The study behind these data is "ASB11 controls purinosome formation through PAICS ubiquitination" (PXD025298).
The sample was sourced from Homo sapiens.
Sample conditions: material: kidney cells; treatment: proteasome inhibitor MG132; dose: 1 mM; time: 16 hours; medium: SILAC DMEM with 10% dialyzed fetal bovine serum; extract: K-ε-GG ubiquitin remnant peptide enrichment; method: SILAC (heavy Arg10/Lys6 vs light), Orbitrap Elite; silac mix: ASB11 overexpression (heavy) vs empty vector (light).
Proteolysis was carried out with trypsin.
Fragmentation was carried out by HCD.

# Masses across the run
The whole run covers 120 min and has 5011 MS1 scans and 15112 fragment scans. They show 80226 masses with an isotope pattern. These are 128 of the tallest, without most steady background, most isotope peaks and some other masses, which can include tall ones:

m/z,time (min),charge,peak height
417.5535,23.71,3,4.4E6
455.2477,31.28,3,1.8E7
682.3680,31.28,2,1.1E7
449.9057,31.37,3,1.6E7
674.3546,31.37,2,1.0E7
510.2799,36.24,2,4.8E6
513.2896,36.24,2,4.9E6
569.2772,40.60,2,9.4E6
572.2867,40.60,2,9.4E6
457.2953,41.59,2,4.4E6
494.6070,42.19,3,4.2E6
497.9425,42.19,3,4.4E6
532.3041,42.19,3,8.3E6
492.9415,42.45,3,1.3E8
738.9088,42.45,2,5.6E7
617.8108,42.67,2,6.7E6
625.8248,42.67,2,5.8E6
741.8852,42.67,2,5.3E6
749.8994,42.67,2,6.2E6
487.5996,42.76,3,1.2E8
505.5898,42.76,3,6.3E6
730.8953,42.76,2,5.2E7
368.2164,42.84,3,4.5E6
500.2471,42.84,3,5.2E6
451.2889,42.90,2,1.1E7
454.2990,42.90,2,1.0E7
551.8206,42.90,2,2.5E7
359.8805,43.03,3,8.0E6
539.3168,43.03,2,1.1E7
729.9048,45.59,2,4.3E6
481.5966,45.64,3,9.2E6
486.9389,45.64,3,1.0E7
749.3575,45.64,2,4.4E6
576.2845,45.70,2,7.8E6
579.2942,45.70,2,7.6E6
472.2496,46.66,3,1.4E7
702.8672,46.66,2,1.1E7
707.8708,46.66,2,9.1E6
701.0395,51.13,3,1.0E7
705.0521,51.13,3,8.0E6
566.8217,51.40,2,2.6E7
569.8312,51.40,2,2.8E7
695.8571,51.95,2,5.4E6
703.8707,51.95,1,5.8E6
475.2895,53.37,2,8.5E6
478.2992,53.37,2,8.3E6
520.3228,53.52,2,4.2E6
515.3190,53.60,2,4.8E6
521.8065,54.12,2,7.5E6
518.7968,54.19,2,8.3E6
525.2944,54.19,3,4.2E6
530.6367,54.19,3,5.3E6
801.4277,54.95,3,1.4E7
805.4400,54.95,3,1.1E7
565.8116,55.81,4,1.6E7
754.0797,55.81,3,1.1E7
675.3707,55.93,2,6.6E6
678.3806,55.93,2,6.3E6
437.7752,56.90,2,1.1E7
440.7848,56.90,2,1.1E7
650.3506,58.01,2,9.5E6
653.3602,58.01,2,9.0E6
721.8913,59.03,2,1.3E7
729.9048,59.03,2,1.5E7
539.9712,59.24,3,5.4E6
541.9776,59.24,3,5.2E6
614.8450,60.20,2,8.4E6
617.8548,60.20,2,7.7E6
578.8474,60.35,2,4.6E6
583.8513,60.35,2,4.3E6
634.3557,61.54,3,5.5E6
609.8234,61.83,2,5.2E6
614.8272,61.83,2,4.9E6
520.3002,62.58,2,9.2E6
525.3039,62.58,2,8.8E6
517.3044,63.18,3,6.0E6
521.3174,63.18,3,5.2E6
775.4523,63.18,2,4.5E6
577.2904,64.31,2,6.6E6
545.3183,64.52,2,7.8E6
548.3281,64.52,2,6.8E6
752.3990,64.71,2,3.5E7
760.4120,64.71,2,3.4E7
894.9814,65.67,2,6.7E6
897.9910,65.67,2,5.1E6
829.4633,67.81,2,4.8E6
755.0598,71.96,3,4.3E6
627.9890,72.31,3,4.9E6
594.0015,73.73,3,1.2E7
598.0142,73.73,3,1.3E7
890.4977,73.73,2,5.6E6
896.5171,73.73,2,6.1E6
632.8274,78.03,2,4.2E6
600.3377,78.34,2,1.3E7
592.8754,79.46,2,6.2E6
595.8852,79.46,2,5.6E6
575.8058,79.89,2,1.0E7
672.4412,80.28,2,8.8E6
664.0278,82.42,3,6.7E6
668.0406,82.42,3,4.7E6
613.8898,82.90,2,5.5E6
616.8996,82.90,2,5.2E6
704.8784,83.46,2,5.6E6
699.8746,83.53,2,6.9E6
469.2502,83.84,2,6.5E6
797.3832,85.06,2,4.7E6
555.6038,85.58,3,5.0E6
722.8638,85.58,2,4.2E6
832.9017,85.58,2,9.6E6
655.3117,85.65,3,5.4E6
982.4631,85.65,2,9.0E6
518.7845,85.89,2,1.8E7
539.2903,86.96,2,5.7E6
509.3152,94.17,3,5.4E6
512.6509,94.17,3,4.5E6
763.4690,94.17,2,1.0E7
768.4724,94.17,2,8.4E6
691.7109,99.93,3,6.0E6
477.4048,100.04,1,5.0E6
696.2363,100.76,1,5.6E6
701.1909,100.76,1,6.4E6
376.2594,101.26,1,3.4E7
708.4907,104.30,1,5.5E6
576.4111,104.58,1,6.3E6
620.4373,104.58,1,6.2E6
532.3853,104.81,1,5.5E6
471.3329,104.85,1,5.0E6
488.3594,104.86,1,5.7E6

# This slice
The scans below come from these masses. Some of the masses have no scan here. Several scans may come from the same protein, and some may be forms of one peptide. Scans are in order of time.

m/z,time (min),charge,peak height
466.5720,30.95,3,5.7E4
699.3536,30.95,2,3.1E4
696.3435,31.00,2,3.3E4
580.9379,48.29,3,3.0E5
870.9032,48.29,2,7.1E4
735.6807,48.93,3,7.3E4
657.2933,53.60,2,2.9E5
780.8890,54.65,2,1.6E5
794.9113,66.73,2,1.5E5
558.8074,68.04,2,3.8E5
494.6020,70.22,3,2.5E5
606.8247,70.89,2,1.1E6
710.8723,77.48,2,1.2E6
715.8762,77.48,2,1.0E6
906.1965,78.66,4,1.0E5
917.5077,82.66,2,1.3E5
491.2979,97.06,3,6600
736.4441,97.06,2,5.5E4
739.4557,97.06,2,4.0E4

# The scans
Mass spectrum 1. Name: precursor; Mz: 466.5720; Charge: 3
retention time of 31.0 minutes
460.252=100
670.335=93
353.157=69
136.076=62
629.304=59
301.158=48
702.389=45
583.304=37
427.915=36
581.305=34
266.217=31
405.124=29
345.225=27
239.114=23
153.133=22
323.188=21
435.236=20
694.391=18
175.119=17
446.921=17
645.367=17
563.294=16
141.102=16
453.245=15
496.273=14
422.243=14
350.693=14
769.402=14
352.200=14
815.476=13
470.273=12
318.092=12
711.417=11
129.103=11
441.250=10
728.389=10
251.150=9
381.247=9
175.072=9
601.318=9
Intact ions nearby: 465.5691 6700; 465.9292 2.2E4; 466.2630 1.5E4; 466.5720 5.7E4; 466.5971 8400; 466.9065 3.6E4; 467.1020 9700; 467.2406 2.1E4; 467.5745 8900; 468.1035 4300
Assigned peaks:
* 153.13 = y1 +K[Label:13C(6)]
* 266.22 = y2 +I
* 381.25 = y3 +D
* 496.27 = y4 +D
* 583.30 = y5 +S
* 670.34 = y6 +S
* 769.40 = y7 +V
* 353.16 = b3 +TNH
* 629.30 = b5 +IY
* 601.32 = a5
* 318.09 = internal-SDD
* 405.12 = internal-SSDD
* 136.08 = imm. Y
Call: TNHIYVSSDDIK[Label:13C(6)] (0.99)
Source protein: Pre-mRNA-processing-splicing factor 8 (PRPF8, Q6P2Q9)

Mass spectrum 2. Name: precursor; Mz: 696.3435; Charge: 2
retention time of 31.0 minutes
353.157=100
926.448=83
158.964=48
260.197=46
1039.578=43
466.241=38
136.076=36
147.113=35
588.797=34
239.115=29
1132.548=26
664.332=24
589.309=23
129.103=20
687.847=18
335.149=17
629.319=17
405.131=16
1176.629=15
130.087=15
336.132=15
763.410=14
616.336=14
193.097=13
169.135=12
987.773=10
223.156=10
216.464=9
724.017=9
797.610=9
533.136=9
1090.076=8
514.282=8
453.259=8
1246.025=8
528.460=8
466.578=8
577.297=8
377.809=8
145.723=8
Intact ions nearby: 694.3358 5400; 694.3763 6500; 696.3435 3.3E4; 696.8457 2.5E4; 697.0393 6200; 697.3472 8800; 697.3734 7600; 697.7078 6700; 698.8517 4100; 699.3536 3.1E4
Relative to scan 1, the neutral mass is about 6.02 Da lighter. Shared peaks include that scan's b3 and b5. Shifted by that mass: scan 1's y1 to 147.11, y2 to 260.20.
Assigned peaks:
* 147.11 = y1 +K
* 260.20 = y2 +I
* 577.30 = y5 +SDD
* 664.33 = y6 +S
* 926.45 = y8 +YV
* 588.80 = y10++ +HI
* 353.16 = b3 +TNH
* 466.24 = b4 +I
* 629.32 = b5 +Y
* 129.10 = y1-H2O
* 130.09 = y1-NH3
* 335.15 = b3-H2O
* 336.13 = b3-NH3
* 687.85 = prec-NH3++
* 405.13 = internal-SSDD
* 136.08 = imm. Y
Call: TNHIYVSSDDIK (0.99)
Source protein: Pre-mRNA-processing-splicing factor 8 (PRPF8, Q6P2Q9)

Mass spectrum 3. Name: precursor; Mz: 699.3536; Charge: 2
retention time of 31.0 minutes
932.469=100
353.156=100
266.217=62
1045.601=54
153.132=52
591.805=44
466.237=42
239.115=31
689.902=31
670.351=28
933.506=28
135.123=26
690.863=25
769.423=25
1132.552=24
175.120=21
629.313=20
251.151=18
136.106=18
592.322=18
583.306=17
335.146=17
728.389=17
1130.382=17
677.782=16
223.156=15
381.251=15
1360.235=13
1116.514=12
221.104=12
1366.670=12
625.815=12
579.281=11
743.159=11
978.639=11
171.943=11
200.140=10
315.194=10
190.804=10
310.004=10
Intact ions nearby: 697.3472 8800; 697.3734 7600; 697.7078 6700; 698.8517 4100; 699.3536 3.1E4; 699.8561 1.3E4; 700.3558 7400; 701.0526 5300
The same neutral mass as scan 1, in a different charge state and at about the same time. Recurring here: scan 1's b3, b5, y1, y2, y3, y5 and y6.
Assigned peaks:
* 153.13 = y1 +K[Label:13C(6)]
* 266.22 = y2 +I
* 381.25 = y3 +D
* 583.31 = y5 +SD
* 670.35 = y6 +S
* 769.42 = y7 +V
* 932.47 = y8 +Y
* 591.81 = y10++ +HI
* 353.16 = b3 +TNH
* 466.24 = b4 +I
* 629.31 = b5 +Y
* 728.39 = b6 +V
* 135.12 = y1-H2O
* 136.11 = y1-NH3
* 335.15 = b3-H2O
* 690.86 = prec-NH3++
* 223.16 = internal-HI-CO
* 251.15 = internal-HI
Call: TNHIYVSSDDIK[Label:13C(6)] (0.99)
Source protein: Pre-mRNA-processing-splicing factor 8 (PRPF8, Q6P2Q9)

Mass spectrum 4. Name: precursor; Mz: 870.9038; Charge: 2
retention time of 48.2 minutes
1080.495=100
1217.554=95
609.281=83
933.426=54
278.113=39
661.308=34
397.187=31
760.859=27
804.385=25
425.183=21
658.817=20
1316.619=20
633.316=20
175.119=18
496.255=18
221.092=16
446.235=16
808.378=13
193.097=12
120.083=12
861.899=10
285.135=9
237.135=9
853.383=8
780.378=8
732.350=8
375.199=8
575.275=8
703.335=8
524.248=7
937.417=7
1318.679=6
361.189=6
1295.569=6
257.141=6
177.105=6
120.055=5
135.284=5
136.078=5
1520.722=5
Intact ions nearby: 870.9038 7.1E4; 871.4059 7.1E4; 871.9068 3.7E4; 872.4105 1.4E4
Assigned peaks:
* 175.12 = y1 +R
* 375.20 = y3 +AE
* 446.24 = y4 +A
* 575.28 = y5 +E
* 703.34 = y6 +Q
* 804.39 = y7 +T
* 933.43 = y8 +E
* 1080.50 = y9 +F
* 1217.55 = y10 +H
* 609.28 = y10++
* 1316.62 = y11 +V
* 658.82 = y11++
* 732.35 = y12++ +F
* 1520.72 = y13 +G
* 760.86 = y13++
* 221.09 = b2 +GY
* 278.11 = b3 +G
* 425.18 = b4 +F
* 524.25 = b5 +V
* 661.31 = b6 +H
* 808.38 = b7 +F
* 937.42 = b8 +E
* 1295.57 = b11 +TQE
* 193.10 = a2
* 397.19 = a4
* 496.26 = a5
* 633.32 = a6
* 780.38 = a7
* 861.90 = prec-H2O++
* 237.14 = internal-VH
* 257.14 = internal-HF-CO
* 285.14 = internal-HF
* 120.08 = imm. F
* 136.08 = imm. Y
Call: GYGFVHFETQEAAER (0.99)
Source protein: Polyadenylate-binding protein 1 (PABPC1, P11940)

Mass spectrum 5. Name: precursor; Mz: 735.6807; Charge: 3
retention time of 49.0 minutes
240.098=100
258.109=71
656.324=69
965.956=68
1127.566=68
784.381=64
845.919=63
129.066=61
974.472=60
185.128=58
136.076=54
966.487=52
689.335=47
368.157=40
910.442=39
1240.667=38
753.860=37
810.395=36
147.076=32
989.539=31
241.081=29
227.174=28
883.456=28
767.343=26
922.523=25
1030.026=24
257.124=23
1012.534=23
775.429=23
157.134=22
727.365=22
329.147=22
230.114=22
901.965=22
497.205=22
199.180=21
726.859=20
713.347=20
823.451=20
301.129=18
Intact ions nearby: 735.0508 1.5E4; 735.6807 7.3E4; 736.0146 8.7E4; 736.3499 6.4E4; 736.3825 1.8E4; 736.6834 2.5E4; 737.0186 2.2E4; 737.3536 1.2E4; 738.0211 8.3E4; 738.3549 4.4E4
Assigned peaks:
* 185.13 = y1 +R[Label:13C(6)15N(4)]
* 656.32 = y5
* 784.38 = y6 +Q
* 883.46 = y7 +V
* 689.34 = y11++
* 753.86 = y12++ +E
* 810.40 = y13++ +I
* 845.92 = y14++ +A
* 910.44 = y15++ +E
* 974.47 = y16++ +Q
* 258.11 = b2 +EQ
* 965.96 = y16-NH3++
* 240.10 = b2-H2O
* 241.08 = b2-NH3
* 368.16 = b3-H2O
* 497.21 = b4-H2O
* 230.11 = a2
* 257.12 = internal-QQ
* 329.15 = internal-QEA
Call: EQQEAIEHIDEVQNEIDR[Label:13C(6)15N(4)] (0.99)
Source protein: Protein SET (SET, Q01105) (or a close relative)

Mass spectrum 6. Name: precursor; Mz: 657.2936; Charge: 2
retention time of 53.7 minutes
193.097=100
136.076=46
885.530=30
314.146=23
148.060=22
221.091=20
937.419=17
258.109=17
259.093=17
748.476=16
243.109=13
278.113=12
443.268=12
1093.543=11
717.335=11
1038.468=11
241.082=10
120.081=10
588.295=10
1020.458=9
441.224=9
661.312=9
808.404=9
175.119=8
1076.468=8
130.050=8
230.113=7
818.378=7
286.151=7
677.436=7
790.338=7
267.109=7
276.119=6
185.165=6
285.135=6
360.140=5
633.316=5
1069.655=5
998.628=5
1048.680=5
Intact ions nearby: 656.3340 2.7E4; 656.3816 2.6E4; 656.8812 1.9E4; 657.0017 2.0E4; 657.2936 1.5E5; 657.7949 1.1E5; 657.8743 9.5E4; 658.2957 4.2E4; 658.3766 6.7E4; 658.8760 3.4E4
Compared with scan 4, the neutral mass is about 427.22 Da lighter. The peaks in common include scan 4's b2, b3, b6 and b8. Shifted by that mass: that scan's y6 to 276.12 (y2 here), y10 to 790.34 (y6 here).
Assigned peaks:
* 148.06 = y1 +E
* 276.12 = y2 +Q
* 790.34 = y6
* 221.09 = b2 +GY
* 278.11 = b3 +G
* 661.31 = b6 +FVH
* 937.42 = b8 +FE
* 1038.47 = b9 +T
* 130.05 = y1-H2O
* 258.11 = y2-H2O
* 259.09 = y2-NH3
* 360.14 = y3-NH3
* 1076.47 = y9-NH3
* 1020.46 = b9-H2O
* 193.10 = a2
* 633.32 = a6
* 230.11 = internal-TQ
* 285.14 = internal-HF
* 441.22 = internal-GFVH
* 120.08 = imm. F
* 136.08 = imm. Y
Call: GYGFVHFETQE (0.99)
Source protein: Polyadenylate-binding protein 1 (PABPC1, P11940)

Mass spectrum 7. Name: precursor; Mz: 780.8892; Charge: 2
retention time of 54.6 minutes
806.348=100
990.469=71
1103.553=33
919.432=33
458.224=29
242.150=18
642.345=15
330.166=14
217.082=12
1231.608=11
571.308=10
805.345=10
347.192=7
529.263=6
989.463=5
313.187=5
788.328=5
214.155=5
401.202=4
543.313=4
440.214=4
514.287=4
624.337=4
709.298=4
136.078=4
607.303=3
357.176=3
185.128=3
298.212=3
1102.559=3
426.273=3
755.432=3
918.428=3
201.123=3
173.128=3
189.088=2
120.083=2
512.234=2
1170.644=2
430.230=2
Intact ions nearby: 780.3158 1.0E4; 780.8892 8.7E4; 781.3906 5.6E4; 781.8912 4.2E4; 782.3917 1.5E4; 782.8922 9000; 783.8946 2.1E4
Assigned peaks:
* 185.13 = y1 +R[Label:13C(6)15N(4)]
* 242.15 = y2 +G
* 709.30 = y6
* 806.35 = y7 +P
* 919.43 = y8 +L
* 990.47 = y9 +A
* 1103.55 = y10 +I
* 1231.61 = y11 +Q
* 217.08 = b2 +TD
* 330.17 = b3 +I
* 458.22 = b4 +Q
* 571.31 = b5 +I
* 642.35 = b6 +A
* 755.43 = b7 +L
* 607.30 = y11-H2O++
* 440.21 = b4-H2O
* 624.34 = b6-H2O
* 189.09 = a2
* 430.23 = a4
* 543.31 = a5
* 298.21 = internal-IAL
* 313.19 = internal-QIA
* 357.18 = internal-DIQ
* 426.27 = internal-IQIA
* 136.08 = imm. Y
Call: TDIQIALPSGC[Carbamidomethyl]YGR[Label:13C(6)15N(4)] (0.99)
Source protein: Deoxyuridine 5'-triphosphate nucleotidohydrolase, mitochondrial (DUT, P33316)

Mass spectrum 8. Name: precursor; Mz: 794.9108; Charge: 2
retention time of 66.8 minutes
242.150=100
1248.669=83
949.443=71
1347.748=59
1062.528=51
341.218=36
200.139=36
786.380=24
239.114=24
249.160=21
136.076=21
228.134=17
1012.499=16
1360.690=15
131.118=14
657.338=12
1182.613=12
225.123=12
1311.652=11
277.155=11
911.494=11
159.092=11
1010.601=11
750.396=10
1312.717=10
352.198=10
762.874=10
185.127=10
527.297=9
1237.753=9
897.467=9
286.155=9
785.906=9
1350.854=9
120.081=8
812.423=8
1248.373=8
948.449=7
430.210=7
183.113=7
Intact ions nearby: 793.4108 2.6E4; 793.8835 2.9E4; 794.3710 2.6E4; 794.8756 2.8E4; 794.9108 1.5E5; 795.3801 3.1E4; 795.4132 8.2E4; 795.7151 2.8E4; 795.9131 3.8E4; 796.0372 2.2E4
Assigned peaks:
* 185.13 = y1 +R[Label:13C(6)15N(4)]
* 430.21 = y3 +NM
* 657.34 = y5 +QV
* 786.38 = y6 +E
* 949.44 = y7 +Y
* 1062.53 = y8 +L
* 242.15 = b2 +IQ
* 341.22 = b3 +V
* 527.30 = b4 +W
* 225.12 = b2-NH3
* 785.91 = prec-H2O++
* 200.14 = internal-QV-CO
* 228.13 = internal-QV
* 249.16 = internal-LY-CO
* 277.16 = internal-LY
* 286.16 = internal-VW
* 136.08 = imm. Y
* 159.09 = imm. W
Call: IQVWLYEQVNMR[Label:13C(6)15N(4)] (0.99)
Source protein: Small nuclear ribonucleoprotein E (SNRPE, P62304)

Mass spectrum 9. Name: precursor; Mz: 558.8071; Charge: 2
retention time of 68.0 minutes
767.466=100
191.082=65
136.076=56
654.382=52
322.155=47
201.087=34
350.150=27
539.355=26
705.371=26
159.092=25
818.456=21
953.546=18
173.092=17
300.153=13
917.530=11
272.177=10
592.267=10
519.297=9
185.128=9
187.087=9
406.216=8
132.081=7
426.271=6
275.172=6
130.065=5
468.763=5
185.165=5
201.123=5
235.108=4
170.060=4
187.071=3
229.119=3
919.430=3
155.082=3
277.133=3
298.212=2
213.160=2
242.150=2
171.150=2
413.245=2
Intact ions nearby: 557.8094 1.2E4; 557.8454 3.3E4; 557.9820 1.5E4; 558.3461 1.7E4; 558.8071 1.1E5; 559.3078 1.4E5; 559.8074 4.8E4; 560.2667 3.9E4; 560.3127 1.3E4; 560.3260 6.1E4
Assigned peaks:
* 185.13 = y1 +R[Label:13C(6)15N(4)]
* 298.21 = y2 +L
* 426.27 = y3 +Q
* 539.36 = y4 +I
* 654.38 = y5 +D
* 767.47 = y6 +I
* 953.55 = y7 +W
* 350.15 = b2 +YW
* 468.76 = y7-NH3++
* 322.16 = a2
* 201.12 = internal-ID-CO
* 229.12 = internal-ID
* 242.15 = internal-IQ
* 136.08 = imm. Y
* 159.09 = imm. W
Call: YWIDIQLR[Label:13C(6)15N(4)] (0.99)
Source protein: Pre-mRNA-processing-splicing factor 8 (PRPF8, Q6P2Q9)

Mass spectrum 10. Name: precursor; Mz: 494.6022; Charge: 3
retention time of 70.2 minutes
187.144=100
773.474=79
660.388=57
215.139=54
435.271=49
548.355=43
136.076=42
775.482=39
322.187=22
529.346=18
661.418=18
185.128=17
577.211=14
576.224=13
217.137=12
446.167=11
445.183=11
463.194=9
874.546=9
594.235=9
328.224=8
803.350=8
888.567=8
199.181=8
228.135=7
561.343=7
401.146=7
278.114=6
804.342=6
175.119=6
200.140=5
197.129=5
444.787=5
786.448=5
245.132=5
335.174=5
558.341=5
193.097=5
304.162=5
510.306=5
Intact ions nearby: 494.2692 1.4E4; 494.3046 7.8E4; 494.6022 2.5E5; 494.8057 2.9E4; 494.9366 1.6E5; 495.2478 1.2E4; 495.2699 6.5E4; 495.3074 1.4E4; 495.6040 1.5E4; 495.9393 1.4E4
Assigned peaks:
* 185.13 = y1 +R[Label:13C(6)15N(4)]
* 322.19 = y2 +H
* 435.27 = y3 +I
* 548.36 = y4 +L
* 775.48 = y6 +NL
* 888.57 = y7 +L
* 444.79 = y7++
* 510.31 = y8++ +M
* 463.19 = b4
* 594.24 = b5 +M
* 445.18 = b4-H2O
* 446.17 = b4-NH3
* 576.22 = b5-H2O
* 577.21 = b5-NH3
* 803.35 = b7-H2O
* 804.34 = b7-NH3
* 200.14 = internal-LN-CO
* 217.14 = internal-ML-CO
* 228.14 = internal-LN
* 245.13 = internal-ML
* 278.11 = internal-YN
* 136.08 = imm. Y
Call: QGYNMLNLLIHR[Label:13C(6)15N(4)] (0.99)
Source protein: Pre-mRNA-processing-splicing factor 8 (PRPF8, Q6P2Q9)

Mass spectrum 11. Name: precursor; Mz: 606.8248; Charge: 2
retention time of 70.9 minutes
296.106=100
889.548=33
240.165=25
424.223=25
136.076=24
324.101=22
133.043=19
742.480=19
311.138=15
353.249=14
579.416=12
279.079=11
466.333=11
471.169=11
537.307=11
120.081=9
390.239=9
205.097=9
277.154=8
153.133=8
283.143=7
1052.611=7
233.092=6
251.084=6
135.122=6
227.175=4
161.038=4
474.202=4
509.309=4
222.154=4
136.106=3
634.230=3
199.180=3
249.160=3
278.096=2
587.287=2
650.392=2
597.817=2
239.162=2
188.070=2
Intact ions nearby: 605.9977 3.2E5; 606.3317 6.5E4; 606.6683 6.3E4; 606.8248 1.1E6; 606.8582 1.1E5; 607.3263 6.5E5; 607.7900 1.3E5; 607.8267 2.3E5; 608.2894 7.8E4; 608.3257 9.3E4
Assigned peaks:
* 153.13 = y1 +K[Label:13C(6)]
* 240.17 = y2 +S
* 353.25 = y3 +I
* 466.33 = y4 +L
* 579.42 = y5 +L
* 742.48 = y6 +Y
* 889.55 = y7 +F
* 1052.61 = y8 +Y
* 324.10 = b2 +C[Carbamidomethyl]Y
* 471.17 = b3 +F
* 634.23 = b4 +Y
* 135.12 = y1-H2O
* 136.11 = y1-NH3
* 222.15 = y2-H2O
* 133.04 = a1
* 296.11 = a2
* 597.82 = prec-H2O++
* 199.18 = internal-LL-CO
* 227.18 = internal-LL
* 249.16 = internal-YL-CO
* 277.15 = internal-YL
* 283.14 = internal-YF-CO
* 311.14 = internal-YF
* 390.24 = internal-YLL
* 424.22 = internal-FYL
* 474.20 = internal-YFY
* 537.31 = internal-FYLL
* 587.29 = internal-YFYL
* 120.08 = imm. F
* 136.08 = imm. Y
Call: C[Carbamidomethyl]YFYLLISK[Label:13C(6)] (0.99)
Source protein: BRCA2 and CDKN1A-interacting protein (BCCIP, Q9P287)

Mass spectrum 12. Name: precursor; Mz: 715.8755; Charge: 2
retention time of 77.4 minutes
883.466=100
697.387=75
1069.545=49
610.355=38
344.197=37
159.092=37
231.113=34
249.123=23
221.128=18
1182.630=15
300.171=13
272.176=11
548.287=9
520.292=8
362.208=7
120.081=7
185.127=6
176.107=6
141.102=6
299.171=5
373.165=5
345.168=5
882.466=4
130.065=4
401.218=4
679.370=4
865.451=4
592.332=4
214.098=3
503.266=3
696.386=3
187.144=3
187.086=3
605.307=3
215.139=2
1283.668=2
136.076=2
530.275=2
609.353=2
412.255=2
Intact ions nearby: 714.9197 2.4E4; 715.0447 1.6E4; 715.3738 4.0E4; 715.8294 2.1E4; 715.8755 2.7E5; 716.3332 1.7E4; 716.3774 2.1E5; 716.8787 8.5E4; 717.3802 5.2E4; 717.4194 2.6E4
Assigned peaks:
* 185.13 = y1 +R[Label:13C(6)15N(4)]
* 299.17 = y2 +N
* 412.26 = y3 +I
* 610.36 = y5 +PT
* 697.39 = y6 +S
* 883.47 = y7 +W
* 1069.55 = y8 +W
* 1182.63 = y9 +L
* 1283.67 = y10 +T
* 249.12 = b2 +FT
* 362.21 = b3 +L
* 548.29 = b4 +W
* 679.37 = y6-H2O
* 865.45 = y7-H2O
* 231.11 = b2-H2O
* 344.20 = b3-H2O
* 530.28 = b4-H2O
* 221.13 = a2
* 520.29 = a4
* 187.14 = internal-TL-CO
* 215.14 = internal-TL
* 272.18 = internal-LW-CO
* 300.17 = internal-LW
* 345.17 = internal-WW-CO
* 373.17 = internal-WW
* 401.22 = internal-TLW
* 120.08 = imm. F
* 159.09 = imm. W
Call: FTLWWSPTINR[Label:13C(6)15N(4)] (0.99)
Source protein: Pre-mRNA-processing-splicing factor 8 (PRPF8, Q6P2Q9)

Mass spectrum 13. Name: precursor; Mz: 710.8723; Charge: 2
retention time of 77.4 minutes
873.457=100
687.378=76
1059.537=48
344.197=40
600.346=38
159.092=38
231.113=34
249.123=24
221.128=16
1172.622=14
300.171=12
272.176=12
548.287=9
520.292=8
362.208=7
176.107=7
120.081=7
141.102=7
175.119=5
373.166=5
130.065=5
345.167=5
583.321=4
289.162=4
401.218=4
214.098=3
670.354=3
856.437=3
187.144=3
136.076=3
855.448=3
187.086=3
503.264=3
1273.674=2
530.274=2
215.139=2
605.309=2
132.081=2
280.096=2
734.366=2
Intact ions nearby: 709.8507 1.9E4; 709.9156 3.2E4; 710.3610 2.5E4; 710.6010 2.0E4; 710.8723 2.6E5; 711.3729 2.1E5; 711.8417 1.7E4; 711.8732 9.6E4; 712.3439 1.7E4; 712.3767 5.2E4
Against scan 12, the neutral mass is about 10.01 Da lighter. Shared peaks include scan 12's b2, b3 and b4. Moved by the same mass: that scan's y1 to 175.12, y2 to 289.16, y5 to 600.35, y6 to 687.38, y7 to 873.46.
Assigned peaks:
* 175.12 = y1 +R
* 289.16 = y2 +N
* 600.35 = y5 +PTI
* 687.38 = y6 +S
* 344.20 = y6++
* 873.46 = y7 +W
* 1059.54 = y8 +W
* 530.27 = y8++
* 1172.62 = y9 +L
* 1273.67 = y10 +T
* 249.12 = b2 +FT
* 362.21 = b3 +L
* 548.29 = b4 +W
* 734.37 = b5 +W
* 583.32 = y5-NH3
* 670.35 = y6-NH3
* 855.45 = y7-H2O
* 856.44 = y7-NH3
* 231.11 = b2-H2O
* 221.13 = a2
* 520.29 = a4
* 187.14 = internal-TL-CO
* 215.14 = internal-TL
* 272.18 = internal-LW-CO
* 300.17 = internal-LW
* 345.17 = internal-WW-CO
* 373.17 = internal-WW
* 401.22 = internal-TLW
* 120.08 = imm. F
* 159.09 = imm. W
Call: FTLWWSPTINR (0.99)
Source protein: Pre-mRNA-processing-splicing factor 8 (PRPF8, Q6P2Q9)

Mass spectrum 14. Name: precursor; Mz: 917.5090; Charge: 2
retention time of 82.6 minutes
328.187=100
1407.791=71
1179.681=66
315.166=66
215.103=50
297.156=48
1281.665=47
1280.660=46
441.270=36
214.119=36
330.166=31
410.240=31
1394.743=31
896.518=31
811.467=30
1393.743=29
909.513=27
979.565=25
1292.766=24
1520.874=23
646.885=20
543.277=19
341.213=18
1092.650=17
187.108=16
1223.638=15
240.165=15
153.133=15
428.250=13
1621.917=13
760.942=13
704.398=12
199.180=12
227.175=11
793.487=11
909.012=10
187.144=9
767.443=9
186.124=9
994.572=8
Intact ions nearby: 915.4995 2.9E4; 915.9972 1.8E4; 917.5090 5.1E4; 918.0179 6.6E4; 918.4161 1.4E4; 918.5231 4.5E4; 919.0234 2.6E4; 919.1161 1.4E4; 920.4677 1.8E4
Assigned peaks:
* 153.13 = y1 +K[Label:13C(6)]
* 767.44 = y6
* 994.57 = y9 +GGI
* 1223.64 = y12 +GGD
* 1280.66 = y13 +G
* 1393.74 = y14 +L
* 215.10 = b2 +DV
* 328.19 = b3 +L
* 441.27 = b4 +I
* 187.11 = a2
* 341.21 = internal-ILGG
* 1281.67 = y13 isotope
* 1394.74 = y14 isotope
Call: DVLILGGGDGGILC[Carbamidomethyl]EIVK[Label:13C(6)] (0.90)
Source protein: Spermine synthase (SMS, P52788)

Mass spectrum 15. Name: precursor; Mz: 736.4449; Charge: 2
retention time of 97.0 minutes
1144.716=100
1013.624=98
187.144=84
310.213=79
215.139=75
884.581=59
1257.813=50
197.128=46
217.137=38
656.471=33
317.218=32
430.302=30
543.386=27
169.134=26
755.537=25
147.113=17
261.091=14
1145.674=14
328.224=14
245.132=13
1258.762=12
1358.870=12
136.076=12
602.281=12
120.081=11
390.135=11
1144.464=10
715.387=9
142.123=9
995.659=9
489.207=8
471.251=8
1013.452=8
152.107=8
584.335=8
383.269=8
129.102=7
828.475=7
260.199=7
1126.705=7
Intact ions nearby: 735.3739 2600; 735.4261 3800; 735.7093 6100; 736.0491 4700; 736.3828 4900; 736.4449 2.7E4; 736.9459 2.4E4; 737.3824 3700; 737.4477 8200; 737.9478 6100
Assigned peaks:
* 147.11 = y1 +K
* 260.20 = y2 +L
* 317.22 = y3 +G
* 430.30 = y4 +L
* 543.39 = y5 +L
* 656.47 = y6 +L
* 755.54 = y7 +V
* 884.58 = y8 +E
* 1013.62 = y9 +E
* 215.14 = b2 +LT
* 328.22 = b3 +L
* 129.10 = y1-H2O
* 197.13 = b2-H2O
* 310.21 = b3-H2O
* 187.14 = a2
* 217.14 = internal-LM-CO
* 245.13 = internal-LM
* 261.09 = internal-ME
* 390.14 = internal-MEE
* 471.25 = internal-EEVL
* 489.21 = internal-MEEV
Call: LTLMEEVLLLGLK (0.99)
Source protein: Golgi phosphoprotein 3-like (GOLPH3L, Q9H4A5) (or a close relative)

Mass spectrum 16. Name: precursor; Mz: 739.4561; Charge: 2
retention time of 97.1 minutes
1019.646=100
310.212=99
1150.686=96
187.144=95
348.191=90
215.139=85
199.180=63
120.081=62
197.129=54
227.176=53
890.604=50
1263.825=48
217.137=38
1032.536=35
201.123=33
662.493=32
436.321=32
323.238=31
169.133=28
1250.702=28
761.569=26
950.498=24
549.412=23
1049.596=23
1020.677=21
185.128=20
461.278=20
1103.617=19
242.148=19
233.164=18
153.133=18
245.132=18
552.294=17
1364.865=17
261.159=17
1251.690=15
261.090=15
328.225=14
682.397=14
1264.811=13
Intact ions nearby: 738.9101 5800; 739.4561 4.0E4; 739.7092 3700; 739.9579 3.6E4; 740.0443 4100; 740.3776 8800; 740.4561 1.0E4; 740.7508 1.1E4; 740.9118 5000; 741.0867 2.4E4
Compared with scan 15, the neutral mass is about 6.02 Da heavier. Shared peaks include scan 15's b2 and b3. Shifted by that mass: that scan's y1 to 153.13, y3 to 323.24, y4 to 436.32, y5 to 549.41, y6 to 662.49.
Assigned peaks:
* 153.13 = y1 +K[Label:13C(6)]
* 323.24 = y3 +GL
* 436.32 = y4 +L
* 549.41 = y5 +L
* 662.49 = y6 +L
* 761.57 = y7 +V
* 890.60 = y8 +E
* 1019.65 = y9 +E
* 1150.69 = y10 +M
* 215.14 = b2 +LT
* 328.23 = b3 +L
* 197.13 = b2-H2O
* 310.21 = b3-H2O
* 187.14 = a2
* 199.18 = internal-LL-CO
* 217.14 = internal-LM-CO
* 227.18 = internal-LL
* 245.13 = internal-LM
* 261.09 = internal-ME
Call: LTLMEEVLLLGLK[Label:13C(6)] (0.99)
Source protein: Golgi phosphoprotein 3-like (GOLPH3L, Q9H4A5) (or a close relative)

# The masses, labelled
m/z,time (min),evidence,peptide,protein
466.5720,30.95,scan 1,TNHIYVSSDDIK[Label:13C(6)],PRPF8
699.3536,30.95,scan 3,TNHIYVSSDDIK[Label:13C(6)],PRPF8
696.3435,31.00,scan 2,TNHIYVSSDDIK,PRPF8
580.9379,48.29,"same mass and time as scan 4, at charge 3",GYGFVHFETQEAAER,PABPC1
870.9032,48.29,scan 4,GYGFVHFETQEAAER,PABPC1
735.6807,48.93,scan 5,EQQEAIEHIDEVQNEIDR[Label:13C(6)15N(4)],SET (or a close relative)
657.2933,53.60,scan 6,GYGFVHFETQE,PABPC1
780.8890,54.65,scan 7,TDIQIALPSGC[Carbamidomethyl]YGR[Label:13C(6)15N(4)],DUT
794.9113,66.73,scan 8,IQVWLYEQVNMR[Label:13C(6)15N(4)],SNRPE
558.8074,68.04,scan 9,YWIDIQLR[Label:13C(6)15N(4)],PRPF8
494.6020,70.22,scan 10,QGYNMLNLLIHR[Label:13C(6)15N(4)],PRPF8
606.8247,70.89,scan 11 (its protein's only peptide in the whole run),C[Carbamidomethyl]YFYLLISK[Label:13C(6)],BCCIP (rests on one peptide)
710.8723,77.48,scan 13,FTLWWSPTINR,PRPF8
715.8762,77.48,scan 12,FTLWWSPTINR[Label:13C(6)15N(4)],PRPF8
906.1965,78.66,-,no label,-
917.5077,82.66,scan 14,DVLILGGGDGGILC[Carbamidomethyl]EIVK[Label:13C(6)],SMS
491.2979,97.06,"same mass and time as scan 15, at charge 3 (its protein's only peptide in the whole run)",LTLMEEVLLLGLK,GOLPH3L (or a close relative) (rests on one peptide)
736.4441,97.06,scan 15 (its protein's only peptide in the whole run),LTLMEEVLLLGLK,GOLPH3L (or a close relative) (rests on one peptide)
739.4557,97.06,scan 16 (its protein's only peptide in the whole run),LTLMEEVLLLGLK[Label:13C(6)],GOLPH3L (or a close relative) (rests on one peptide)

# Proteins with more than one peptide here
- Scans 1, 2, 3, 9, 10, 12 and 13: 4 peptides of Pre-mRNA-processing-splicing factor 8 (PRPF8, Q6P2Q9). These scans cover residues 499-510, 1534-1544, 1660-1667 and 2087-2098 of its 2335 residues.
- Scans 4 and 6: 2 peptides of Polyadenylate-binding protein 1 (PABPC1, P11940). These scans cover residues 139-153 of its 636 residues.